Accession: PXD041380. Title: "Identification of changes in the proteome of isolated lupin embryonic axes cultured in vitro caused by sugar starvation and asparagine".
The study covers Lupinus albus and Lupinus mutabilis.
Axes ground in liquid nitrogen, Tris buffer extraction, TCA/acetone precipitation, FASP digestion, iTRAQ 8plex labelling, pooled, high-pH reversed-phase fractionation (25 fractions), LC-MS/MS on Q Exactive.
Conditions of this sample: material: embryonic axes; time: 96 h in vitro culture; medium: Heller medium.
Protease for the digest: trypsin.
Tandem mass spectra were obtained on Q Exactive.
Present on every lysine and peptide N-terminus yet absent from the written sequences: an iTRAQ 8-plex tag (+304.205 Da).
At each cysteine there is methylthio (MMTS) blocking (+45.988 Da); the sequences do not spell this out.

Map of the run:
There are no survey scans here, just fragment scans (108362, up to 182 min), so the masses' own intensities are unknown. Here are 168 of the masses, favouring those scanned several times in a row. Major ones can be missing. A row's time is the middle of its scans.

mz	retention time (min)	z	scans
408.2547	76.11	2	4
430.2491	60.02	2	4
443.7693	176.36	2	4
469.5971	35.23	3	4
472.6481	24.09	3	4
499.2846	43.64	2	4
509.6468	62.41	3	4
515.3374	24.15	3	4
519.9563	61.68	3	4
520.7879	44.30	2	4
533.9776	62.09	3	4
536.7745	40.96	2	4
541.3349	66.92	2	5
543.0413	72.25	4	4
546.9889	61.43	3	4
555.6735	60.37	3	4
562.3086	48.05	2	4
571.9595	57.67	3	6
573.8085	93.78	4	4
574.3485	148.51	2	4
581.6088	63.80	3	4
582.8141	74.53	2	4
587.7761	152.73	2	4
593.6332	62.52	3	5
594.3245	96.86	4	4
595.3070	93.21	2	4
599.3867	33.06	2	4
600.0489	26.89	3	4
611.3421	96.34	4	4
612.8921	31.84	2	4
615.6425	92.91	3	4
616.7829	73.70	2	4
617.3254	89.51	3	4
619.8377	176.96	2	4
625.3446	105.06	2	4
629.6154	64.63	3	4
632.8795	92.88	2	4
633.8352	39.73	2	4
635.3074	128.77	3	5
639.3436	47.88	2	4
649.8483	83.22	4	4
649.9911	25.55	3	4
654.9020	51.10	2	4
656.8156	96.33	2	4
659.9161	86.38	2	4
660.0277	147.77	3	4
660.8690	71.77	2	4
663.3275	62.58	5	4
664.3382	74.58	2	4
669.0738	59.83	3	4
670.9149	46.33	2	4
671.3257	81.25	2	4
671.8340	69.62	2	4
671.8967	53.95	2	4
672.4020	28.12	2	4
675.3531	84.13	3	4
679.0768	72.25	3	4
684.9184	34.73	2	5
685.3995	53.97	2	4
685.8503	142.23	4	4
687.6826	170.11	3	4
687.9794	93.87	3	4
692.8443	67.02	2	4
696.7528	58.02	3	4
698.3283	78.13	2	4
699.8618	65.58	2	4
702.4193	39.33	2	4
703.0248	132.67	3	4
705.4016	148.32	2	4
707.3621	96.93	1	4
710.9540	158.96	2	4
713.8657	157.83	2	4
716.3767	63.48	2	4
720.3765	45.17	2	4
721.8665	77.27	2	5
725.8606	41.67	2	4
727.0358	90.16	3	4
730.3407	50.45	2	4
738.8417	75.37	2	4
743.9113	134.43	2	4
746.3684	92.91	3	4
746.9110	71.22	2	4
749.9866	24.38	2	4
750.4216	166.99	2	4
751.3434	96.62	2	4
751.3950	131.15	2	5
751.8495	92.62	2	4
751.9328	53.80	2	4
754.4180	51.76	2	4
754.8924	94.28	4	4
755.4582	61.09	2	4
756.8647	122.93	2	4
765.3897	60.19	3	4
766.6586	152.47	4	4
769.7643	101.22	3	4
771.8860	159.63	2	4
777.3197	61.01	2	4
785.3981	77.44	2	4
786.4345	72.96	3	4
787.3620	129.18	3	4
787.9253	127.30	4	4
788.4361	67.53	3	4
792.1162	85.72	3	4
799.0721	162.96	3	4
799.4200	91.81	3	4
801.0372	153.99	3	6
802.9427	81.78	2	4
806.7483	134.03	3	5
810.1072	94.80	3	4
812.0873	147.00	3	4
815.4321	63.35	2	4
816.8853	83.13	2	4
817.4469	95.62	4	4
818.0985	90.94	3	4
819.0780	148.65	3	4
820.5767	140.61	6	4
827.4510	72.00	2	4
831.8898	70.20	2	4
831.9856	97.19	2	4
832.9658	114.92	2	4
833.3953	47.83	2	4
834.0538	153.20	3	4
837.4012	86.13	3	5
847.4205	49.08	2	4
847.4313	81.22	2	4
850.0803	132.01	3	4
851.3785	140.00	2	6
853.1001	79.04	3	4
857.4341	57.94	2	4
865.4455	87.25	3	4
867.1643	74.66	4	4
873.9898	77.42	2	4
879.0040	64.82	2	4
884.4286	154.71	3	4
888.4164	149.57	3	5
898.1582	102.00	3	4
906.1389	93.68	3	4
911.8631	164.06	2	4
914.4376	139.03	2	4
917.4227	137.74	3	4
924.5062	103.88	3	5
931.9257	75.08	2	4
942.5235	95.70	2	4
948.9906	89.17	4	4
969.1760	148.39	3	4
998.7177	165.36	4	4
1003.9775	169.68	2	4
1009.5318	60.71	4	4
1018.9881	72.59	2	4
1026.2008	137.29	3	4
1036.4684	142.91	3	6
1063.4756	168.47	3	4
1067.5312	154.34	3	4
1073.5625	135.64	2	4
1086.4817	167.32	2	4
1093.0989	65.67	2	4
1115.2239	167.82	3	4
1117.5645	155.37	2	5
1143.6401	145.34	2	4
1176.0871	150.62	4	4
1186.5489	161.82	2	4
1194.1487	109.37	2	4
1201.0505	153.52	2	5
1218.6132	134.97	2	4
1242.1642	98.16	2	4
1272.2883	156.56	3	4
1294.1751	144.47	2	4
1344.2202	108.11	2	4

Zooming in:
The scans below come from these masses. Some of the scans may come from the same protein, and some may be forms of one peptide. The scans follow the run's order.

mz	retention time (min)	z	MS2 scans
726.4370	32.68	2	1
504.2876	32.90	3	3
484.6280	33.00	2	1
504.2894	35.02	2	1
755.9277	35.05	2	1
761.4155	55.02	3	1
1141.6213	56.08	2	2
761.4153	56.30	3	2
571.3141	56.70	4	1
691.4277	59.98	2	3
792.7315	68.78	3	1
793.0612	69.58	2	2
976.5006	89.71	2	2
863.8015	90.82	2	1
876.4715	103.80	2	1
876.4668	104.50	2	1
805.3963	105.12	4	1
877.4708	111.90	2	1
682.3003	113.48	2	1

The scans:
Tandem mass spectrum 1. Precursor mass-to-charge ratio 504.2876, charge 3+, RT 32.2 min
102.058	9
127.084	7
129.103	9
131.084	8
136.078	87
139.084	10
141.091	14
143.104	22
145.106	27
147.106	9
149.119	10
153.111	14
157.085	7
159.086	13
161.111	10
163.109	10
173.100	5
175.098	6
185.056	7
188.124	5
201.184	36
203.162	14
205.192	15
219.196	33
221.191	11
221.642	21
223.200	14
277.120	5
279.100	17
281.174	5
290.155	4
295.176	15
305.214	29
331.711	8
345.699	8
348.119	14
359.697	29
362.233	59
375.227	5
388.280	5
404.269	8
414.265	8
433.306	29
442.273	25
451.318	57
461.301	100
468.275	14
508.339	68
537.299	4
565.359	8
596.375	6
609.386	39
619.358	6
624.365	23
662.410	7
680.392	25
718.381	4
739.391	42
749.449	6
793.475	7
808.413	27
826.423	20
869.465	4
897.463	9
Assignment: HFEIGGDK (confidence 0.95)
Peak annotations:
102.058	9	?
127.084	7	?
129.103	9	?
131.084	8	?
136.078	87	?
139.084	10	?
141.091	14	?
143.104	22	?
145.106	27	?
147.106	9	?
149.119	10	?
153.111	14	?
157.085	7	?
159.086	13	?
161.111	10	?
163.109	10	?
173.100	5	?
175.098	6	?
185.056	7	?
188.124	5	?
201.184	36	?
203.162	14	?
205.192	15	?
219.196	33	?
221.191	11	?
221.642	21	b1 2+
223.200	14	?
277.120	5	?
279.100	17	?
281.174	5	?
290.155	4	?
295.176	15	b2 2+
305.214	29	whole tag
331.711	8	?
345.699	8	?
348.119	14	?
359.697	29	b3 2+
362.233	59	?
375.227	5	?
388.280	5	?
404.269	8	?
414.265	8	?
433.306	29	y1-H2O
442.273	25	b1
451.318	57	y1
461.301	100	?
468.275	14	?
508.339	68	?
537.299	4	?
565.359	8	?
596.375	6	?
609.386	39	?
619.358	6	?
624.365	23	?
662.410	7	?
680.392	25	y4
718.381	4	b3
739.391	42	?
749.449	6	?
793.475	7	y5
808.413	27	?
826.423	20	?
869.465	4	?
897.463	9	?

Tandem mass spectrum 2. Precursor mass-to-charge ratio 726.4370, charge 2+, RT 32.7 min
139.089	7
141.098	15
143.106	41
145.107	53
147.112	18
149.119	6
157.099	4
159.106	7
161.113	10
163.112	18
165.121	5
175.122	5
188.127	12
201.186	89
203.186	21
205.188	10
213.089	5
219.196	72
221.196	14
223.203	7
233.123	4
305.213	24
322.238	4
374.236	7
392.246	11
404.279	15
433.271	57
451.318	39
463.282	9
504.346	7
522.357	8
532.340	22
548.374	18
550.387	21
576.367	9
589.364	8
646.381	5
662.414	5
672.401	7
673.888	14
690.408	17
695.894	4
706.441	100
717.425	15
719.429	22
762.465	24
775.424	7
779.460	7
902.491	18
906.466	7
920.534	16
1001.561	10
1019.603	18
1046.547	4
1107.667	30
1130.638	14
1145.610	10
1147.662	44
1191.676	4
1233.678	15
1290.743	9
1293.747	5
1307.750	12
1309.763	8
Assignment: QVGTPDVK (confidence 0.99)
Peak annotations:
139.089	7	?
141.098	15	?
143.106	41	?
145.107	53	?
147.112	18	?
149.119	6	?
157.099	4	?
159.106	7	?
161.113	10	?
163.112	18	?
165.121	5	?
175.122	5	?
188.127	12	?
201.186	89	?
203.186	21	?
205.188	10	?
213.089	5	?
219.196	72	?
221.196	14	?
223.203	7	?
233.123	4	?
305.213	24	whole tag
322.238	4	?
374.236	7	?
392.246	11	?
404.279	15	?
433.271	57	b1
451.318	39	y1
463.282	9	?
504.346	7	a2
522.357	8	?
532.340	22	b2
548.374	18	?
550.387	21	y2
576.367	9	?
589.364	8	b3
646.381	5	?
662.414	5	a4
672.401	7	b4-H2O
673.888	14	?
690.408	17	b4
695.894	4	?
706.441	100	?
717.425	15	?
719.429	22	?
762.465	24	y4
775.424	7	?
779.460	7	?
902.491	18	b6
906.466	7	?
920.534	16	y6
1001.561	10	b7
1019.603	18	y7
1046.547	4	?
1107.667	30	?
1130.638	14	?
1145.610	10	?
1147.662	44	?
1191.676	4	?
1233.678	15	?
1290.743	9	?
1293.747	5	?
1307.750	12	?
1309.763	8	?

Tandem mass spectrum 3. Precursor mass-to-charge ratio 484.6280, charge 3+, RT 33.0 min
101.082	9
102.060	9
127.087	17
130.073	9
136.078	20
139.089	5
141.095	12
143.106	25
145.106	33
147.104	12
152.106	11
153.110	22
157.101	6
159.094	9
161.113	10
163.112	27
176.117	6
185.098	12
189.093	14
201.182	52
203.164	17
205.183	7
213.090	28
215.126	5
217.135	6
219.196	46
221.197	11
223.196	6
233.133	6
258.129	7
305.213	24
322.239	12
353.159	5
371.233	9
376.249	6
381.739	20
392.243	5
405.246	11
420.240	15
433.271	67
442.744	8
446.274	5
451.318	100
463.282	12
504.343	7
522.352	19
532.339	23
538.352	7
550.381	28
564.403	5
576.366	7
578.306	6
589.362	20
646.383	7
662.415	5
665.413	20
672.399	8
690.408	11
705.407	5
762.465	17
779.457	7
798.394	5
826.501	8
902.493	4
Same neutral mass as scan 2, at another charge and at about the same time. The peaks in common include scan 2's b1, b2, b3, b4, b6, y1, y2 and y4.
Assignment: QVGTPDVK (confidence 0.99)
Peak annotations:
101.082	9	?
102.060	9	?
127.087	17	?
130.073	9	?
136.078	20	?
139.089	5	?
141.095	12	?
143.106	25	?
145.106	33	?
147.104	12	?
152.106	11	?
153.110	22	?
157.101	6	?
159.094	9	?
161.113	10	?
163.112	27	?
176.117	6	?
185.098	12	?
189.093	14	?
201.182	52	?
203.164	17	?
205.183	7	?
213.090	28	?
215.126	5	?
217.135	6	?
219.196	46	?
221.197	11	?
223.196	6	?
233.133	6	?
258.129	7	?
305.213	24	whole tag
322.239	12	?
353.159	5	?
371.233	9	?
376.249	6	?
381.739	20	y4 2+
392.243	5	?
405.246	11	?
420.240	15	?
433.271	67	b1
442.744	8	?
446.274	5	?
451.318	100	y1
463.282	12	?
504.343	7	a2
522.352	19	?
532.339	23	b2
538.352	7	?
550.381	28	y2
564.403	5	?
576.366	7	?
578.306	6	?
589.362	20	b3
646.383	7	?
662.415	5	a4
665.413	20	y3
672.399	8	b4-H2O
690.408	11	b4
705.407	5	?
762.465	17	y4
779.457	7	?
798.394	5	?
826.501	8	?
902.493	4	b6

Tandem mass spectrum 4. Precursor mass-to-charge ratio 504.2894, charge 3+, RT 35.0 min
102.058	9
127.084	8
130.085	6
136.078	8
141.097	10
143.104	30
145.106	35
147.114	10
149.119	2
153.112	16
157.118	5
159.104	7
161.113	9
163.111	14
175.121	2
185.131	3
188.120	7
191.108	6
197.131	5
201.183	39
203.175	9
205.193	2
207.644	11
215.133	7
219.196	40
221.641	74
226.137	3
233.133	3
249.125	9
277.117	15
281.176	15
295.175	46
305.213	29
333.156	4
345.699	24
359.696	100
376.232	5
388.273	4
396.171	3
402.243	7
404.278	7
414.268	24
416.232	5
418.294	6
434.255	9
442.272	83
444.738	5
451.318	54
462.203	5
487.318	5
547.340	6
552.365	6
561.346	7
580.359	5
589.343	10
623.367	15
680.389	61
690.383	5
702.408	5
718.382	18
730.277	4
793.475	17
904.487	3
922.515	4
The same precursor as scan 1, but 3 min later. The peaks in common include scan 1's b1, b1 2+, b2 2+, b3, b3 2+, y1, y4 and y5.
Assignment: HFEIGGDK (confidence 0.99)
Peak annotations:
102.058	9	?
127.084	8	?
130.085	6	?
136.078	8	?
141.097	10	?
143.104	30	?
145.106	35	?
147.114	10	?
149.119	2	?
153.112	16	?
157.118	5	?
159.104	7	?
161.113	9	?
163.111	14	?
175.121	2	?
185.131	3	?
188.120	7	?
191.108	6	?
197.131	5	?
201.183	39	?
203.175	9	?
205.193	2	?
207.644	11	?
215.133	7	?
219.196	40	?
221.641	74	b1 2+
226.137	3	?
233.133	3	?
249.125	9	internal-FE-CO
277.117	15	internal-FE
281.176	15	?
295.175	46	b2 2+
305.213	29	whole tag
333.156	4	?
345.699	24	?
359.696	100	b3 2+
376.232	5	?
388.273	4	?
396.171	3	?
402.243	7	?
404.278	7	?
414.268	24	?
416.232	5	b4 2+
418.294	6	?
434.255	9	?
442.272	83	b1
444.738	5	?
451.318	54	y1
462.203	5	?
487.318	5	?
547.340	6	?
552.365	6	?
561.346	7	a2
580.359	5	?
589.343	10	b2
623.367	15	y3
680.389	61	y4
690.383	5	a3
702.408	5	?
718.382	18	b3
730.277	4	?
793.475	17	y5
904.487	3	?
922.515	4	y6

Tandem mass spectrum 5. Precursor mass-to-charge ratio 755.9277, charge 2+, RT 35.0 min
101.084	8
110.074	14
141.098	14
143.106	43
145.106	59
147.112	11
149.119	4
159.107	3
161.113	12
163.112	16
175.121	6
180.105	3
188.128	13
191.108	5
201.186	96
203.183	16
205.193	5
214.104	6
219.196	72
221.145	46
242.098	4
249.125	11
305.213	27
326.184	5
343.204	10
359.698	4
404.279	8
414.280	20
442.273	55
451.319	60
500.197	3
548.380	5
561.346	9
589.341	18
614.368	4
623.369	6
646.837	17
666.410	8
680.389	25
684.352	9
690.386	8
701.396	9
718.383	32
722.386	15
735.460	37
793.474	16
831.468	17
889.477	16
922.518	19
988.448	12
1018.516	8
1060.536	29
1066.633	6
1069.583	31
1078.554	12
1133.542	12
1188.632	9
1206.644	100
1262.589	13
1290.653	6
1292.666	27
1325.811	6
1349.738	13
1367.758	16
The same neutral mass as scan 1, in a different charge state, but 3 min later. Shared peaks include scan 1's b1, b3, y1, y4 and y5.
Assignment: HFEIGGDK (confidence 0.99)
Peak annotations:
101.084	8	?
110.074	14	?
141.098	14	?
143.106	43	?
145.106	59	?
147.112	11	?
149.119	4	?
159.107	3	?
161.113	12	?
163.112	16	?
175.121	6	?
180.105	3	?
188.128	13	?
191.108	5	?
201.186	96	?
203.183	16	?
205.193	5	?
214.104	6	?
219.196	72	?
221.145	46	?
242.098	4	?
249.125	11	?
305.213	27	whole tag
326.184	5	?
343.204	10	?
359.698	4	?
404.279	8	?
414.280	20	a1
442.273	55	b1
451.319	60	y1
500.197	3	?
548.380	5	?
561.346	9	a2
589.341	18	b2
614.368	4	?
623.369	6	y3
646.837	17	?
666.410	8	?
680.389	25	y4
684.352	9	?
690.386	8	a3
701.396	9	?
718.383	32	b3
722.386	15	?
735.460	37	?
793.474	16	y5
831.468	17	b4
889.477	16	?
922.518	19	y6
988.448	12	?
1018.516	8	?
1060.536	29	b7
1066.633	6	?
1069.583	31	y7
1078.554	12	?
1133.542	12	?
1188.632	9	?
1206.644	100	?
1262.589	13	?
1290.653	6	?
1292.666	27	?
1325.811	6	?
1349.738	13	?
1367.758	16	?

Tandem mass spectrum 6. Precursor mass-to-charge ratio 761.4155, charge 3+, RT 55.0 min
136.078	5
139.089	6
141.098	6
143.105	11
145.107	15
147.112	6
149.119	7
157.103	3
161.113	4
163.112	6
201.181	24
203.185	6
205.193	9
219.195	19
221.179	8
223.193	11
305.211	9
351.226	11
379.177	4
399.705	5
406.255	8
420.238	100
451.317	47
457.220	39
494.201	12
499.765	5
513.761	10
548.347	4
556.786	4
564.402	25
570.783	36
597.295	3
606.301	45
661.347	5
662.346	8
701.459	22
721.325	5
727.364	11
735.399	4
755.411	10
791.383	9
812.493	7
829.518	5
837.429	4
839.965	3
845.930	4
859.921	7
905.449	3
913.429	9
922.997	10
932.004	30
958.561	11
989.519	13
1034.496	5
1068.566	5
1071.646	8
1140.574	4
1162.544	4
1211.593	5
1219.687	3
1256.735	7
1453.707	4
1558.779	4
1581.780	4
Assignment: DPSGHDINALEQHIK (confidence 0.99)
Peak annotations:
136.078	5	?
139.089	6	?
141.098	6	?
143.105	11	?
145.107	15	?
147.112	6	?
149.119	7	?
157.103	3	?
161.113	4	?
163.112	6	?
201.181	24	?
203.185	6	?
205.193	9	?
219.195	19	?
221.179	8	?
223.193	11	?
305.211	9	whole tag
351.226	11	?
379.177	4	?
399.705	5	b5 2+
406.255	8	?
420.238	100	b1
451.317	47	y1
457.220	39	b6 2+
494.201	12	internal-PSGHD
499.765	5	?
513.761	10	b7 2+
548.347	4	?
556.786	4	?
564.402	25	y2
570.783	36	b8 2+
597.295	3	b9-H2O 2+
606.301	45	b9 2+
661.347	5	b4
662.346	8	?
701.459	22	y3
721.325	5	?
727.364	11	b11 2+
735.399	4	?
755.411	10	parent-H2O 3+
791.383	9	?
812.493	7	y4-NH3
829.518	5	y4
837.429	4	?
839.965	3	y12 2+
845.930	4	?
859.921	7	b13 2+
905.449	3	?
913.429	9	b6
922.997	10	y14-H2O 2+
932.004	30	y14 2+
958.561	11	y5
989.519	13	?
1034.496	5	?
1068.566	5	?
1071.646	8	y6
1140.574	4	?
1162.544	4	?
1211.593	5	b9
1219.687	3	?
1256.735	7	y8
1453.707	4	?
1558.779	4	?
1581.780	4	b12

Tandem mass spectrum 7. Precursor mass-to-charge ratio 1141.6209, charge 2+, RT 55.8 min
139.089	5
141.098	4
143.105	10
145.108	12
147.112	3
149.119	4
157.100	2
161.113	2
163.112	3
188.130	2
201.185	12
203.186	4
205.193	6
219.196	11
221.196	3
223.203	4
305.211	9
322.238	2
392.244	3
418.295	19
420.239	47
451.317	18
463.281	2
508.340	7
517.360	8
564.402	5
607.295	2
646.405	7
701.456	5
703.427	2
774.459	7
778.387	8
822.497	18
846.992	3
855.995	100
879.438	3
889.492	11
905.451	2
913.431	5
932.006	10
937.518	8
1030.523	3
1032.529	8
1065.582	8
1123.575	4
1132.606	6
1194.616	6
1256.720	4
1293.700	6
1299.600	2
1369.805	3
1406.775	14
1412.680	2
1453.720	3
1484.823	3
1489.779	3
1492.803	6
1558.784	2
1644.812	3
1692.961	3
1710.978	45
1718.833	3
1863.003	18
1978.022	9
The same neutral mass as scan 6, in a different charge state. Recurring here: that scan's b1, b6, y1, y2, y3, y8 and y14 2+.
Assignment: DPSGHDINALEQHIK (confidence 0.99)
Peak annotations:
139.089	5	?
141.098	4	?
143.105	10	?
145.108	12	?
147.112	3	?
149.119	4	?
157.100	2	?
161.113	2	?
163.112	3	?
188.130	2	?
201.185	12	?
203.186	4	?
205.193	6	?
219.196	11	?
221.196	3	?
223.203	4	?
305.211	9	whole tag
322.238	2	?
392.244	3	a1
418.295	19	?
420.239	47	b1
451.317	18	y1
463.281	2	?
508.340	7	?
517.360	8	?
564.402	5	y2
607.295	2	?
646.405	7	?
701.456	5	y3
703.427	2	?
774.459	7	?
778.387	8	?
822.497	18	?
846.992	3	?
855.995	100	?
879.438	3	?
889.492	11	?
905.451	2	?
913.431	5	b6
932.006	10	y14 2+
937.518	8	?
1030.523	3	?
1032.529	8	?
1065.582	8	?
1123.575	4	?
1132.606	6	parent-H2O 2+
1194.616	6	?
1256.720	4	y8
1293.700	6	?
1299.600	2	?
1369.805	3	y9
1406.775	14	?
1412.680	2	?
1453.720	3	b11
1484.823	3	y10
1489.779	3	?
1492.803	6	?
1558.784	2	?
1644.812	3	?
1692.961	3	?
1710.978	45	?
1718.833	3	b13
1863.003	18	y14
1978.022	9	?

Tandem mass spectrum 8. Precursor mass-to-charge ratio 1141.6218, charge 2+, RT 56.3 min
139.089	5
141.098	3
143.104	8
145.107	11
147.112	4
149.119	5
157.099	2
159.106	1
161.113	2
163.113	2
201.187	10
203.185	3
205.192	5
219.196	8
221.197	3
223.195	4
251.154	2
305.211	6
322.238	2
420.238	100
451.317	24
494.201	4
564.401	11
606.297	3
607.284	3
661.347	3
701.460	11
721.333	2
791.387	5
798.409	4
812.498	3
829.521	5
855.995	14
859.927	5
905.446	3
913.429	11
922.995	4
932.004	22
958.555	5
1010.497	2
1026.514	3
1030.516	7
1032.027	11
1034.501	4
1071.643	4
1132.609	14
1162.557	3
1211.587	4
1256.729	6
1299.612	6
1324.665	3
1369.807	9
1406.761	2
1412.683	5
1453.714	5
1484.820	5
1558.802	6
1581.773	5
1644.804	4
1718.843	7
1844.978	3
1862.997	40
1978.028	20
The same precursor as scan 7. Recurring here: that scan's y1, y2, y3, y8, y9, y10, y14 and y14 2+.
Assignment: DPSGHDINALEQHIK (confidence 0.99)
Peak annotations:
139.089	5	?
141.098	3	?
143.104	8	?
145.107	11	?
147.112	4	?
149.119	5	?
157.099	2	?
159.106	1	?
161.113	2	?
163.113	2	?
201.187	10	?
203.185	3	?
205.192	5	?
219.196	8	?
221.197	3	?
223.195	4	?
251.154	2	?
305.211	6	whole tag
322.238	2	?
420.238	100	b1
451.317	24	y1
494.201	4	internal-PSGHD
564.401	11	y2
606.297	3	b9 2+
607.284	3	internal-PSGHDI
661.347	3	b4
701.460	11	y3
721.333	2	?
791.387	5	b12 2+
798.409	4	b5
812.498	3	y4-NH3
829.521	5	y4
855.995	14	?
859.927	5	b13 2+
905.446	3	?
913.429	11	b6
922.995	4	y14-H2O 2+
932.004	22	y14 2+
958.555	5	y5
1010.497	2	?
1026.514	3	b7
1030.516	7	?
1032.027	11	?
1034.501	4	?
1071.643	4	y6
1132.609	14	parent-H2O 2+
1162.557	3	?
1211.587	4	b9
1256.729	6	y8
1299.612	6	?
1324.665	3	b10
1369.807	9	y9
1406.761	2	?
1412.683	5	?
1453.714	5	b11
1484.820	5	y10
1558.802	6	?
1581.773	5	b12
1644.804	4	?
1718.843	7	b13
1844.978	3	y14-H2O
1862.997	40	y14
1978.028	20	?

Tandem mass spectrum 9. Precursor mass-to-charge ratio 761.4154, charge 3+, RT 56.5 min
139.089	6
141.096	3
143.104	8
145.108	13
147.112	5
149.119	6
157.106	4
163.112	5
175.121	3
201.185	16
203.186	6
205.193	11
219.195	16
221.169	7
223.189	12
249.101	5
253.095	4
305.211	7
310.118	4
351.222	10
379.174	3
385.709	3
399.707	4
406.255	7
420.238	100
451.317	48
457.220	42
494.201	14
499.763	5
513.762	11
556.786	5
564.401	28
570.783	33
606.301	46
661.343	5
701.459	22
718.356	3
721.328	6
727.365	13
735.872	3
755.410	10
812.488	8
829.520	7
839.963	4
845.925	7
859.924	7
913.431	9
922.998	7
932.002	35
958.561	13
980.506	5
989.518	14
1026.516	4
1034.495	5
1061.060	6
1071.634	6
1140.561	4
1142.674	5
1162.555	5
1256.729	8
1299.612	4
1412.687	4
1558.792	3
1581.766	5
Same precursor as scan 6, but 2 min later. The peaks in common include that scan's y2, y3, y4, y5, y6, y8, y12 2+ and y14 2+.
Assignment: DPSGHDINALEQHIK (confidence 0.99)
Peak annotations:
139.089	6	?
141.096	3	?
143.104	8	?
145.108	13	?
147.112	5	?
149.119	6	?
157.106	4	?
163.112	5	?
175.121	3	?
201.185	16	?
203.186	6	?
205.193	11	?
219.195	16	?
221.169	7	?
223.189	12	?
249.101	5	?
253.095	4	internal-HD
305.211	7	whole tag
310.118	4	?
351.222	10	?
379.174	3	internal-PSGH
385.709	3	?
399.707	4	b5 2+
406.255	7	?
420.238	100	b1
451.317	48	y1
457.220	42	b6 2+
494.201	14	internal-PSGHD
499.763	5	?
513.762	11	b7 2+
556.786	5	?
564.401	28	y2
570.783	33	b8 2+
606.301	46	b9 2+
661.343	5	b4
701.459	22	y3
718.356	3	b11-H2O 2+
721.328	6	?
727.365	13	b11 2+
735.872	3	?
755.410	10	parent-H2O 3+
812.488	8	y4-NH3
829.520	7	y4
839.963	4	y12 2+
845.925	7	?
859.924	7	b13 2+
913.431	9	b6
922.998	7	y14-H2O 2+
932.002	35	y14 2+
958.561	13	y5
980.506	5	?
989.518	14	?
1026.516	4	b7
1034.495	5	?
1061.060	6	?
1071.634	6	y6
1140.561	4	b8
1142.674	5	y7
1162.555	5	?
1256.729	8	y8
1299.612	4	?
1412.687	4	?
1558.792	3	?
1581.766	5	b12

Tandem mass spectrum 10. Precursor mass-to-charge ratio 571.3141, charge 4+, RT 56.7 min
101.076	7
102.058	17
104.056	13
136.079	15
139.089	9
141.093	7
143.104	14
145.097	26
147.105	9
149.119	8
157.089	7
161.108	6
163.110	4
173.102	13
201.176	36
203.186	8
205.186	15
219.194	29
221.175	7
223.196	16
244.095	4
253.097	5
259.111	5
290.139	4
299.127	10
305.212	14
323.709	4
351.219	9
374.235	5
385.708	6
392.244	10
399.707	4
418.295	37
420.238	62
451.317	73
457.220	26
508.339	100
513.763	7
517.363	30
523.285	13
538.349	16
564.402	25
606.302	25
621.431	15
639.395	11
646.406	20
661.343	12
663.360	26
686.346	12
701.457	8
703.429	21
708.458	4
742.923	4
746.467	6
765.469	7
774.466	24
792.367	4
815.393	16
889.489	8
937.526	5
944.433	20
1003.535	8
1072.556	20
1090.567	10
The same neutral mass as scan 7, in a different charge state. Recurring here: that scan's b1, y1, y2 and y3.
Assignment: DPSGHDINALEQHIK (confidence 0.99)
Peak annotations:
101.076	7	?
102.058	17	?
104.056	13	?
136.079	15	?
139.089	9	?
141.093	7	?
143.104	14	?
145.097	26	?
147.105	9	?
149.119	8	?
157.089	7	?
161.108	6	?
163.110	4	?
173.102	13	?
201.176	36	?
203.186	8	?
205.186	15	?
219.194	29	?
221.175	7	?
223.196	16	?
244.095	4	?
253.097	5	?
259.111	5	?
290.139	4	?
299.127	10	?
305.212	14	whole tag
323.709	4	?
351.219	9	?
374.235	5	?
385.708	6	?
392.244	10	a1
399.707	4	b5 2+
418.295	37	?
420.238	62	b1
451.317	73	y1
457.220	26	b6 2+
508.339	100	?
513.763	7	b7 2+
517.363	30	?
523.285	13	?
538.349	16	?
564.402	25	y2
606.302	25	b9 2+
621.431	15	?
639.395	11	?
646.406	20	?
661.343	12	b4
663.360	26	?
686.346	12	?
701.457	8	y3
703.429	21	?
708.458	4	?
742.923	4	y10 2+
746.467	6	?
765.469	7	?
774.466	24	?
792.367	4	?
815.393	16	?
889.489	8	?
937.526	5	?
944.433	20	?
1003.535	8	?
1072.556	20	?
1090.567	10	?
Further peaks fit a co-eluting peptide: SMYEEMTSK, 3+, precursor 571.96. Ions: b2 523.285, y2 538.349, y3 639.395, b3 686.346, b4 815.393, b5 944.433

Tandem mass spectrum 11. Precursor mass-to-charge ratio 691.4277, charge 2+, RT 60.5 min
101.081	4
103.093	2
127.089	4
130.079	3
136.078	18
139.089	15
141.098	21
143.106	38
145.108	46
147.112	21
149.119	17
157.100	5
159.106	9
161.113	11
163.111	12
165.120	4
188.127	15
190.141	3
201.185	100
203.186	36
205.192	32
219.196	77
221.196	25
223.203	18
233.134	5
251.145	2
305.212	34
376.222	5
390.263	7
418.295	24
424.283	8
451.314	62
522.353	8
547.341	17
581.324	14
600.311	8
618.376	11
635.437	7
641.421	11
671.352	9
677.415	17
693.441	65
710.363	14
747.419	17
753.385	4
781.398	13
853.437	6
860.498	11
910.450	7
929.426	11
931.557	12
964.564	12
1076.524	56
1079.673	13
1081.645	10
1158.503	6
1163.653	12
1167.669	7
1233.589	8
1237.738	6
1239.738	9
Assignment: LEAELAK (confidence 0.40); or LEAEIAK (confidence 0.40); or something else (confidence 0.20)
These differ only by I and L, which have the same mass.
Peak annotations (best match):
101.081	4	?
103.093	2	?
127.089	4	?
130.079	3	?
136.078	18	?
139.089	15	?
141.098	21	?
143.106	38	?
145.108	46	?
147.112	21	?
149.119	17	?
157.100	5	?
159.106	9	?
161.113	11	?
163.111	12	?
165.120	4	?
188.127	15	?
190.141	3	?
201.185	100	?
203.186	36	?
205.192	32	?
219.196	77	?
221.196	25	?
223.203	18	?
233.134	5	?
251.145	2	?
305.212	34	whole tag
376.222	5	?
390.263	7	?
418.295	24	b1
424.283	8	?
451.314	62	y1
522.353	8	y2
547.341	17	b2
581.324	14	?
600.311	8	?
618.376	11	b3
635.437	7	y3
641.421	11	?
671.352	9	?
677.415	17	?
693.441	65	?
710.363	14	?
747.419	17	b4
753.385	4	?
781.398	13	?
853.437	6	?
860.498	11	b5
910.450	7	?
929.426	11	?
931.557	12	?
964.564	12	y6
1076.524	56	?
1079.673	13	?
1081.645	10	?
1158.503	6	?
1163.653	12	?
1167.669	7	?
1233.589	8	?
1237.738	6	?
1239.738	9	?

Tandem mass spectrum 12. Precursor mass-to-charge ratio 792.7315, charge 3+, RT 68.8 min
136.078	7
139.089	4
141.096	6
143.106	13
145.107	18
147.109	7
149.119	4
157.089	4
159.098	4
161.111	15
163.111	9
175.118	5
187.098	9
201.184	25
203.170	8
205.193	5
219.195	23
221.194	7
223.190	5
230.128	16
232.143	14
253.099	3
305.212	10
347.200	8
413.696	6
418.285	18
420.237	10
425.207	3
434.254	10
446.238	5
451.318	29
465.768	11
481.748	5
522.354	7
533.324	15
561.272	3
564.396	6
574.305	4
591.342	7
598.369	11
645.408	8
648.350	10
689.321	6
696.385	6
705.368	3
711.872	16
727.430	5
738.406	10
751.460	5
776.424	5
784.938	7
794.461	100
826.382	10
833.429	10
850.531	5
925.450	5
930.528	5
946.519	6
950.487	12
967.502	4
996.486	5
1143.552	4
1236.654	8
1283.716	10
Assignment: EVNGAGINSSFAVHQDVN(deam)GR (confidence 0.90)
Peak annotations:
136.078	7	?
139.089	4	?
141.096	6	?
143.106	13	?
145.107	18	?
147.109	7	?
149.119	4	?
157.089	4	?
159.098	4	?
161.111	15	?
163.111	9	?
175.118	5	y1
187.098	9	?
201.184	25	?
203.170	8	?
205.193	5	?
219.195	23	?
221.194	7	?
223.190	5	?
230.128	16	?
232.143	14	y2
253.099	3	?
305.212	10	whole tag
347.200	8	?
413.696	6	y7 2+
418.285	18	?
420.237	10	?
425.207	3	?
434.254	10	b1
446.238	5	y4
451.318	29	?
465.768	11	?
481.748	5	?
522.354	7	?
533.324	15	b2
561.272	3	y5
564.396	6	?
574.305	4	?
591.342	7	?
598.369	11	?
645.408	8	?
648.350	10	?
689.321	6	y6
696.385	6	?
705.368	3	?
711.872	16	?
727.430	5	?
738.406	10	?
751.460	5	?
776.424	5	?
784.938	7	?
794.461	100	?
826.382	10	y7
833.429	10	?
850.531	5	?
925.450	5	y8
930.528	5	?
946.519	6	?
950.487	12	?
967.502	4	?
996.486	5	y9
1143.552	4	y10
1236.654	8	?
1283.716	10	?

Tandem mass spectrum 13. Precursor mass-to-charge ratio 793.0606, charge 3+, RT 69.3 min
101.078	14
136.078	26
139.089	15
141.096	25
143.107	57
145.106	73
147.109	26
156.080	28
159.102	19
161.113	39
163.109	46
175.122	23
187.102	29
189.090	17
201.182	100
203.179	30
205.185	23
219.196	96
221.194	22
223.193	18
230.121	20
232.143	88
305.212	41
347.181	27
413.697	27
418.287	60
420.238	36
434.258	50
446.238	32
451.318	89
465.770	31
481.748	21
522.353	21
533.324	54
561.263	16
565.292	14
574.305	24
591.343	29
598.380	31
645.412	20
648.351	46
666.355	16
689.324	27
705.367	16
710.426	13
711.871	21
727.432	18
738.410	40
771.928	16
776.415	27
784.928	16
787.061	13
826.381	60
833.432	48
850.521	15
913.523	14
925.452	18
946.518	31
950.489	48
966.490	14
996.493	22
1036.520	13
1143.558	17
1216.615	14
Relative to scan 12, this peptide measures about 0.99 Da heavier. Recurring here: scan 12's y4, y5, y6, y7, y7 2+, y8, y9 and y10.
Assignment: EVN(deam)GAGINSSFAVHQDVN(deam)GR (confidence 0.99)
Peak annotations:
101.078	14	?
136.078	26	?
139.089	15	?
141.096	25	?
143.107	57	?
145.106	73	?
147.109	26	?
156.080	28	?
159.102	19	?
161.113	39	?
163.109	46	?
175.122	23	y1
187.102	29	?
189.090	17	?
201.182	100	?
203.179	30	?
205.185	23	?
219.196	96	?
221.194	22	?
223.193	18	?
230.121	20	?
232.143	88	y2
305.212	41	whole tag
347.181	27	?
413.697	27	y7 2+
418.287	60	?
420.238	36	?
434.258	50	b1
446.238	32	y4
451.318	89	?
465.770	31	?
481.748	21	?
522.353	21	?
533.324	54	b2
561.263	16	y5
565.292	14	?
574.305	24	?
591.343	29	?
598.380	31	?
645.412	20	?
648.351	46	b3
666.355	16	?
689.324	27	y6
705.367	16	b4
710.426	13	?
711.871	21	?
727.432	18	?
738.410	40	?
771.928	16	?
776.415	27	b5
784.928	16	?
787.061	13	parent-H2O 3+
826.381	60	y7
833.432	48	b6
850.521	15	?
913.523	14	?
925.452	18	y8
946.518	31	b7
950.489	48	?
966.490	14	b16 2+
996.493	22	y9
1036.520	13	?
1143.558	17	y10
1216.615	14	b10-H2O

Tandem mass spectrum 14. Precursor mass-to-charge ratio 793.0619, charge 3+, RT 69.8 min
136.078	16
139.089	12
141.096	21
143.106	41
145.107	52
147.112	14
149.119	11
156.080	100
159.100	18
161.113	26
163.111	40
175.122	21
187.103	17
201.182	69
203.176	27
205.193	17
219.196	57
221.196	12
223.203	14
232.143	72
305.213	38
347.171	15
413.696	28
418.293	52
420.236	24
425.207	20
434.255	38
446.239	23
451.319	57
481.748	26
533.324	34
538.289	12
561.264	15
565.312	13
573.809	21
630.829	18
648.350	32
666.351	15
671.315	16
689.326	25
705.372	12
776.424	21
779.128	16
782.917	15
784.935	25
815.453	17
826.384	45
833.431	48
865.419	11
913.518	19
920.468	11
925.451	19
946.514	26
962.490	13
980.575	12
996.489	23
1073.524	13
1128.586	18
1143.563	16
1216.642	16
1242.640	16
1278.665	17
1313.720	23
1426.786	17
The same precursor as scan 13. Recurring here: scan 13's y4, y5, y6, y7, y7 2+, y8, y9 and y10.
Assignment: EVN(deam)GAGINSSFAVHQDVN(deam)GR (confidence 0.99)
Peak annotations:
136.078	16	?
139.089	12	?
141.096	21	?
143.106	41	?
145.107	52	?
147.112	14	?
149.119	11	?
156.080	100	?
159.100	18	?
161.113	26	?
163.111	40	?
175.122	21	y1
187.103	17	?
201.182	69	?
203.176	27	?
205.193	17	?
219.196	57	?
221.196	12	?
223.203	14	?
232.143	72	y2
305.213	38	whole tag
347.171	15	y3
413.696	28	y7 2+
418.293	52	?
420.236	24	?
425.207	20	?
434.255	38	b1
446.239	23	y4
451.319	57	?
481.748	26	?
533.324	34	b2
538.289	12	?
561.264	15	y5
565.312	13	?
573.809	21	?
630.829	18	?
648.350	32	b3
666.351	15	?
671.315	16	y6-H2O
689.326	25	y6
705.372	12	b4
776.424	21	b5
779.128	16	?
782.917	15	?
784.935	25	?
815.453	17	?
826.384	45	y7
833.431	48	b6
865.419	11	y17 2+
913.518	19	?
920.468	11	?
925.451	19	y8
946.514	26	b7
962.490	13	?
980.575	12	?
996.489	23	y9
1073.524	13	b18 2+
1128.586	18	?
1143.563	16	y10
1216.642	16	?
1242.640	16	?
1278.665	17	?
1313.720	23	?
1426.786	17	?

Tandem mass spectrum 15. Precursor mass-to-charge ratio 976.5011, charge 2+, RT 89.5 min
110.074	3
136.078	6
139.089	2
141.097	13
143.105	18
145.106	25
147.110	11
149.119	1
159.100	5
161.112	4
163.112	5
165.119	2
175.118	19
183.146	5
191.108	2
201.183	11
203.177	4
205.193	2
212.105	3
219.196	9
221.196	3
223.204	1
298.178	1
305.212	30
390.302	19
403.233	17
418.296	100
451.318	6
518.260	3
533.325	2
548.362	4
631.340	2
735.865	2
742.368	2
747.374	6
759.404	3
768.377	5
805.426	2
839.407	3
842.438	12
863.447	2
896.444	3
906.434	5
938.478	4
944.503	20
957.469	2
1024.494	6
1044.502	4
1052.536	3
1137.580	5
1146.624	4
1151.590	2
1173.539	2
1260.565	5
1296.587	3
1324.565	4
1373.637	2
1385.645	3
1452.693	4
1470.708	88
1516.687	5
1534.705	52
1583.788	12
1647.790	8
Assignment: IPLSESDM(ox)QLDLDR (confidence 0.98)
Peak annotations:
110.074	3	?
136.078	6	?
139.089	2	?
141.097	13	?
143.105	18	?
145.106	25	?
147.110	11	?
149.119	1	?
159.100	5	?
161.112	4	?
163.112	5	?
165.119	2	?
175.118	19	y1
183.146	5	?
191.108	2	?
201.183	11	?
203.177	4	?
205.193	2	?
212.105	3	?
219.196	9	?
221.196	3	?
223.204	1	?
298.178	1	internal-PLS
305.212	30	whole tag
390.302	19	a1
403.233	17	y3
418.296	100	b1
451.318	6	?
518.260	3	y4
533.325	2	?
548.362	4	?
631.340	2	y5
735.865	2	?
742.368	2	y6-NH3
747.374	6	?
759.404	3	y6
768.377	5	?
805.426	2	?
839.407	3	?
842.438	12	y7-CH4SO
863.447	2	?
896.444	3	?
906.434	5	y7
938.478	4	?
944.503	20	parent-CH4SO 2+
957.469	2	y8-CH4SO
1024.494	6	?
1044.502	4	?
1052.536	3	?
1137.580	5	?
1146.624	4	?
1151.590	2	?
1173.539	2	y10-CH4SO
1260.565	5	y11-CH4SO
1296.587	3	?
1324.565	4	y11
1373.637	2	?
1385.645	3	?
1452.693	4	?
1470.708	88	y13-CH4SO
1516.687	5	y13-H2O
1534.705	52	y13
1583.788	12	?
1647.790	8	?

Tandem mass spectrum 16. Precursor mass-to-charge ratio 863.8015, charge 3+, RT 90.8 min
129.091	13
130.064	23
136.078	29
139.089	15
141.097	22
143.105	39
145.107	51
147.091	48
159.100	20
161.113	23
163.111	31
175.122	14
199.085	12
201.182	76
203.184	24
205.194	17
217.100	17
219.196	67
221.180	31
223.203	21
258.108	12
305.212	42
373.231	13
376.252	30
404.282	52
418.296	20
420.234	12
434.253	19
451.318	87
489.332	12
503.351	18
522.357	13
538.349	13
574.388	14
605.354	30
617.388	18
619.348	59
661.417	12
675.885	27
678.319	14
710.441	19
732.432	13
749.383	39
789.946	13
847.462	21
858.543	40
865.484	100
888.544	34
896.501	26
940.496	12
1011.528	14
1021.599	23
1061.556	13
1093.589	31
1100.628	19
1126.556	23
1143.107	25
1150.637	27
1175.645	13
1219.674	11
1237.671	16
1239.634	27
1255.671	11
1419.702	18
Assignment: VVASVQPDHLLDDAN(deam)TASK (confidence 0.98)
Peak annotations:
129.091	13	?
130.064	23	?
136.078	29	?
139.089	15	?
141.097	22	?
143.105	39	?
145.107	51	?
147.091	48	?
159.100	20	?
161.113	23	?
163.111	31	?
175.122	14	?
199.085	12	?
201.182	76	?
203.184	24	?
205.194	17	?
217.100	17	?
219.196	67	?
221.180	31	?
223.203	21	?
258.108	12	?
305.212	42	whole tag
373.231	13	?
376.252	30	?
404.282	52	b1
418.296	20	?
420.234	12	?
434.253	19	?
451.318	87	y1
489.332	12	?
503.351	18	b2
522.357	13	?
538.349	13	y2
574.388	14	b3
605.354	30	?
617.388	18	?
619.348	59	b9 2+
661.417	12	b4
675.885	27	b10 2+
678.319	14	?
710.441	19	y4
732.432	13	b11 2+
749.383	39	?
789.946	13	b12 2+
847.462	21	b13 2+
858.543	40	?
865.484	100	?
888.544	34	b6
896.501	26	y6
940.496	12	b15 2+
1011.528	14	y7
1021.599	23	?
1061.556	13	?
1093.589	31	?
1100.628	19	b8
1126.556	23	y8
1143.107	25	?
1150.637	27	?
1175.645	13	?
1219.674	11	b9-H2O
1237.671	16	?
1239.634	27	y9
1255.671	11	?
1419.702	18	?

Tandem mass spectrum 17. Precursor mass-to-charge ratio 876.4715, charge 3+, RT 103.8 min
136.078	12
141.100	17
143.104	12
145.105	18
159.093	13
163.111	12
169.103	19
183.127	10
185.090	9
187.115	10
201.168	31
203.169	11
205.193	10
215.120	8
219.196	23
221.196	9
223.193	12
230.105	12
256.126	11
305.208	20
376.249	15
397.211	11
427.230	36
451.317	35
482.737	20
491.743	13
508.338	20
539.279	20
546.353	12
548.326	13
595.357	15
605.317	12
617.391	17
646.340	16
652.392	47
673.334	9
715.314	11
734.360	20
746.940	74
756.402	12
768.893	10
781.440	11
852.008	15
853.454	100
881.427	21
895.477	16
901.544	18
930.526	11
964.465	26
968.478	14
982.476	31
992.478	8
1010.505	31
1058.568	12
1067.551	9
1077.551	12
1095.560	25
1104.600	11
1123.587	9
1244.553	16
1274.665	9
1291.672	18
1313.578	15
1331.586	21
Assignment: ANDEFTLVSPAIDNDRGGK (confidence 0.90)
Peak annotations:
136.078	12	?
141.100	17	?
143.104	12	?
145.105	18	?
159.093	13	?
163.111	12	?
169.103	19	?
183.127	10	?
185.090	9	?
187.115	10	?
201.168	31	?
203.169	11	?
205.193	10	?
215.120	8	?
219.196	23	?
221.196	9	?
223.193	12	?
230.105	12	?
256.126	11	?
305.208	20	?
376.249	15	b1
397.211	11	?
427.230	36	?
451.317	35	y1
482.737	20	?
491.743	13	?
508.338	20	y2
539.279	20	?
546.353	12	?
548.326	13	?
595.357	15	?
605.317	12	b3
617.391	17	?
646.340	16	?
652.392	47	?
673.334	9	?
715.314	11	?
734.360	20	b4
746.940	74	?
756.402	12	?
768.893	10	?
781.440	11	?
852.008	15	?
853.454	100	?
881.427	21	b5
895.477	16	?
901.544	18	?
930.526	11	?
964.465	26	b6-H2O
968.478	14	?
982.476	31	b6
992.478	8	?
1010.505	31	?
1058.568	12	?
1067.551	9	?
1077.551	12	b7-H2O
1095.560	25	b7
1104.600	11	?
1123.587	9	?
1244.553	16	?
1274.665	9	?
1291.672	18	?
1313.578	15	?
1331.586	21	?

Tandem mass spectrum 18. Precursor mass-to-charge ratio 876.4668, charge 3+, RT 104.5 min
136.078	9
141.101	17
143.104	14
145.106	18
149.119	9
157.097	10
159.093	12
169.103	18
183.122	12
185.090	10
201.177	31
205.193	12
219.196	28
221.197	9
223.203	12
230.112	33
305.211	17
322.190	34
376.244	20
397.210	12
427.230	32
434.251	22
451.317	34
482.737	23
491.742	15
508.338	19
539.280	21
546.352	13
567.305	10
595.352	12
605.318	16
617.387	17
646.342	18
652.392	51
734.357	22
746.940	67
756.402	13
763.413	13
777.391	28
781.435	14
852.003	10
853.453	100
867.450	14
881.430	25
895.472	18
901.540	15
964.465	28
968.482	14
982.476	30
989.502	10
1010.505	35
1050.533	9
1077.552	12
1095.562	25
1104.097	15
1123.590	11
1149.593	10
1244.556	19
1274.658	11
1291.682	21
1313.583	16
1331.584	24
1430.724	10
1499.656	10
Same precursor as scan 17. Recurring here: that scan's b3, b4, b5, b6, b7, y1 and y2.
Assignment: ANDEFTLVSPAIDNDRGGK (confidence 0.90)
Peak annotations:
136.078	9	?
141.101	17	?
143.104	14	?
145.106	18	?
149.119	9	?
157.097	10	?
159.093	12	?
169.103	18	?
183.122	12	?
185.090	10	?
201.177	31	?
205.193	12	?
219.196	28	?
221.197	9	?
223.203	12	?
230.112	33	?
305.211	17	whole tag
322.190	34	?
376.244	20	?
397.210	12	?
427.230	32	?
434.251	22	?
451.317	34	y1
482.737	23	?
491.742	15	?
508.338	19	y2
539.280	21	?
546.352	13	?
567.305	10	?
595.352	12	?
605.318	16	b3
617.387	17	?
646.342	18	?
652.392	51	?
734.357	22	b4
746.940	67	?
756.402	13	?
763.413	13	?
777.391	28	?
781.435	14	?
852.003	10	?
853.453	100	?
867.450	14	?
881.430	25	b5
895.472	18	?
901.540	15	?
964.465	28	b6-H2O
968.482	14	?
982.476	30	b6
989.502	10	?
1010.505	35	?
1050.533	9	?
1077.552	12	b7-H2O
1095.562	25	b7
1104.097	15	?
1123.590	11	?
1149.593	10	?
1244.556	19	?
1274.658	11	?
1291.682	21	?
1313.583	16	?
1331.584	24	?
1430.724	10	?
1499.656	10	?

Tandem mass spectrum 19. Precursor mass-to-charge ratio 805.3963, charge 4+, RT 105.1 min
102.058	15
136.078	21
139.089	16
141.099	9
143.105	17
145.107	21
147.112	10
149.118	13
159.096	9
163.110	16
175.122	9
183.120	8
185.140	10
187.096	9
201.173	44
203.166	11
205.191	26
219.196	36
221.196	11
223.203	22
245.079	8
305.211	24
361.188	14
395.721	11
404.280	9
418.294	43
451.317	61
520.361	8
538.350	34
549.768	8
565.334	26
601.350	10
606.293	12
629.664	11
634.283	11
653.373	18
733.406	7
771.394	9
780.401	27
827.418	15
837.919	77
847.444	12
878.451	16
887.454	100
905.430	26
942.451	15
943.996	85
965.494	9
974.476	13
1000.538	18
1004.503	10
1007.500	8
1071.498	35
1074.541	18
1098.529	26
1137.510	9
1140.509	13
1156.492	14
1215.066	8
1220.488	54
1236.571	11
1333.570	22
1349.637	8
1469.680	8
Assignment: LM(ox)FDDECILVDQNDRVVGHDSK (confidence 0.99)
Peak annotations:
102.058	15	?
136.078	21	?
139.089	16	?
141.099	9	?
143.105	17	?
145.107	21	?
147.112	10	?
149.118	13	?
159.096	9	?
163.110	16	?
175.122	9	?
183.120	8	?
185.140	10	?
187.096	9	?
201.173	44	?
203.166	11	?
205.191	26	?
219.196	36	?
221.196	11	?
223.203	22	?
245.079	8	?
305.211	24	whole tag
361.188	14	?
395.721	11	y4 2+
404.280	9	?
418.294	43	b1
451.317	61	y1
520.361	8	?
538.350	34	y2
549.768	8	?
565.334	26	b2
601.350	10	y8 2+
606.293	12	?
629.664	11	?
634.283	11	?
653.373	18	y3
733.406	7	?
771.394	9	y11-NH3 2+
780.401	27	?
827.418	15	b4
837.919	77	?
847.444	12	y5
878.451	16	y13-NH3 2+
887.454	100	?
905.430	26	?
942.451	15	b5
943.996	85	?
965.494	9	?
974.476	13	?
1000.538	18	?
1004.503	10	?
1007.500	8	b6-CH4SO
1071.498	35	b6
1074.541	18	y16 2+
1098.529	26	?
1137.510	9	?
1140.509	13	?
1156.492	14	b7-CH4SO
1215.066	8	b18 2+
1220.488	54	b7
1236.571	11	?
1333.570	22	b8
1349.637	8	?
1469.680	8	?

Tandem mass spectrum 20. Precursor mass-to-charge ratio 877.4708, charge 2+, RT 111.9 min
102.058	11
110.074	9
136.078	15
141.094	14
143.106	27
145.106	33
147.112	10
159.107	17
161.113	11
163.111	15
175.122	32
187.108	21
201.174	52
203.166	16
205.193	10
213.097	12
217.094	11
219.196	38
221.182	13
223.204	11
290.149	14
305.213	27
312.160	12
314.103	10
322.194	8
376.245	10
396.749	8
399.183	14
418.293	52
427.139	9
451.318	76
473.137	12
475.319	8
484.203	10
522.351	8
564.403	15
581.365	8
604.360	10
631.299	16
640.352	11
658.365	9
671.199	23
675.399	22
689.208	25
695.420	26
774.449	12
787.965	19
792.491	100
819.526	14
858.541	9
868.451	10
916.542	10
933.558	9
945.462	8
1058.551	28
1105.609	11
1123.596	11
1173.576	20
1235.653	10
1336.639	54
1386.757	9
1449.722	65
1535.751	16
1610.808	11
Assignment: LYDINAELVEDR (confidence 0.99)
Peak annotations:
102.058	11	?
110.074	9	?
136.078	15	immonium Y
141.094	14	?
143.106	27	?
145.106	33	?
147.112	10	?
159.107	17	?
161.113	11	?
163.111	15	?
175.122	32	y1
187.108	21	?
201.174	52	?
203.166	16	?
205.193	10	?
213.097	12	?
217.094	11	?
219.196	38	?
221.182	13	?
223.204	11	?
290.149	14	y2
305.213	27	whole tag
312.160	12	?
314.103	10	?
322.194	8	?
376.245	10	?
396.749	8	?
399.183	14	?
418.293	52	b1
427.139	9	?
451.318	76	?
473.137	12	?
475.319	8	?
484.203	10	?
522.351	8	?
564.403	15	?
581.365	8	b2
604.360	10	?
631.299	16	?
640.352	11	?
658.365	9	?
671.199	23	?
675.399	22	?
689.208	25	?
695.420	26	?
774.449	12	?
787.965	19	?
792.491	100	?
819.526	14	?
858.541	9	?
868.451	10	parent-H2O 2+
916.542	10	?
933.558	9	?
945.462	8	y8
1058.551	28	y9
1105.609	11	?
1123.596	11	b7
1173.576	20	y10
1235.653	10	?
1336.639	54	y11
1386.757	9	?
1449.722	65	?
1535.751	16	?
1610.808	11	?

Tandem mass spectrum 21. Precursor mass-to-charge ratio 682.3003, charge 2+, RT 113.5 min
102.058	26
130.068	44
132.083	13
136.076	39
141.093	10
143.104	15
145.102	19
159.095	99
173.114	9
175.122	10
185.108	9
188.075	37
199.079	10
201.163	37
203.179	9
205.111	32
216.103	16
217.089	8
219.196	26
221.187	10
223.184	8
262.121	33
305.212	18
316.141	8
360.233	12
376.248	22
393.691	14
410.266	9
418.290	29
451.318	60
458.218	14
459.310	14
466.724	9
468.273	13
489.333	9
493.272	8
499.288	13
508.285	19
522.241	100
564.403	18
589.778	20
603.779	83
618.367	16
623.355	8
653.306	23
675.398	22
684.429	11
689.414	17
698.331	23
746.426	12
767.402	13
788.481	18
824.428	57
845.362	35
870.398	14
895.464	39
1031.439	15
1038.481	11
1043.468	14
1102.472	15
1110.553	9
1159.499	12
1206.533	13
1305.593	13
Assignment: YDDM(ox)WAGW (confidence 0.80); or something else (confidence 0.20)
Peak annotations:
102.058	26	?
130.068	44	?
132.083	13	?
136.076	39	immonium Y
141.093	10	?
143.104	15	?
145.102	19	?
159.095	99	?
173.114	9	?
175.122	10	?
185.108	9	?
188.075	37	?
199.079	10	?
201.163	37	?
203.179	9	?
205.111	32	?
216.103	16	?
217.089	8	?
219.196	26	?
221.187	10	?
223.184	8	?
262.121	33	y2
305.212	18	whole tag
316.141	8	?
360.233	12	?
376.248	22	?
393.691	14	?
410.266	9	?
418.290	29	?
451.318	60	?
458.218	14	?
459.310	14	?
466.724	9	?
468.273	13	b1
489.333	9	?
493.272	8	?
499.288	13	?
508.285	19	?
522.241	100	?
564.403	18	?
589.778	20	?
603.779	83	?
618.367	16	?
623.355	8	?
653.306	23	?
675.398	22	?
684.429	11	?
689.414	17	?
698.331	23	b3
746.426	12	?
767.402	13	?
788.481	18	?
824.428	57	?
845.362	35	b4
870.398	14	?
895.464	39	?
1031.439	15	b5
1038.481	11	b6-CH4SO
1043.468	14	?
1102.472	15	b6
1110.553	9	?
1159.499	12	b7
1206.533	13	?
1305.593	13	?

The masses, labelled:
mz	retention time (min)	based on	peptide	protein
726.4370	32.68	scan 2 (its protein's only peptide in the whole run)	QVGTPDVK	Putative Rhodanese-like domain-containing protein (A0A6A4P2Z0) (rests on one peptide)
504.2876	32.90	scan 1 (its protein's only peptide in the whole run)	HFEIGGDK	Putative ribosomal protein L44e (A0A6A5PEA6) (rests on one peptide)
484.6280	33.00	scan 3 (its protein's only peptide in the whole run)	QVGTPDVK	Putative Rhodanese-like domain-containing protein (A0A6A4P2Z0) (rests on one peptide)
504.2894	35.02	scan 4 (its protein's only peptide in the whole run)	HFEIGGDK	Putative ribosomal protein L44e (A0A6A5PEA6) (rests on one peptide)
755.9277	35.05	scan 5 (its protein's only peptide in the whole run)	HFEIGGDK	Putative ribosomal protein L44e (A0A6A5PEA6) (rests on one peptide)
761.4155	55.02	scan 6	DPSGHDINALEQHIK	UDP-arabinopyranose mutase (A0A6A5MCT0)
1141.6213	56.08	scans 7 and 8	DPSGHDINALEQHIK	UDP-arabinopyranose mutase (A0A6A5MCT0)
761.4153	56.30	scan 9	DPSGHDINALEQHIK	UDP-arabinopyranose mutase (A0A6A5MCT0)
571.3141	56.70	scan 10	DPSGHDINALEQHIK	UDP-arabinopyranose mutase (A0A6A5MCT0)
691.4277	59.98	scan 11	LEAELAK (only a guess)	Chorismate synthase (A0AAV1VUU4), if the peptide is right
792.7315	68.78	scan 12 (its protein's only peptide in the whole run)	EVNGAGINSSFAVHQDVN(deam)GR	Acetohydroxy-acid reductoisomerase (A0A6A4N4E3) (rests on one peptide)
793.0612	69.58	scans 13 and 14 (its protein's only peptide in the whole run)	EVN(deam)GAGINSSFAVHQDVN(deam)GR	Acetohydroxy-acid reductoisomerase (A0A6A4N4E3) (rests on one peptide)
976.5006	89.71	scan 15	IPLSESDM(ox)QLDLDR	Chorismate synthase (A0AAV1VUU4)
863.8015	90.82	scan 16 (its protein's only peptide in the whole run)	VVASVQPDHLLDDAN(deam)TASK	Amidohydrolase 3 domain-containing protein (A0AAV1YKV9) (rests on one peptide)
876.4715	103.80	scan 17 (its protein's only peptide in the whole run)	ANDEFTLVSPAIDNDRGGK	Uncharacterized protein (A0AAV1WB39) (rests on one peptide)
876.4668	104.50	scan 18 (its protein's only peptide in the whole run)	ANDEFTLVSPAIDNDRGGK	Uncharacterized protein (A0AAV1WB39) (rests on one peptide)
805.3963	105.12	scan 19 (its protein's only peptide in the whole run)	LM(ox)FDDECILVDQNDRVVGHDSK	isopentenyl-diphosphate Delta-isomerase (A0A6A4QEH4) (rests on one peptide)
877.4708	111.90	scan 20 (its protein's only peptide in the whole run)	LYDINAELVEDR	Beta-adaptin-like protein (A0A6A4P4F6) (rests on one peptide)
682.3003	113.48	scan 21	YDDM(ox)WAGW (uncertain)	UDP-arabinopyranose mutase (A0A6A5MCT0), if the peptide is right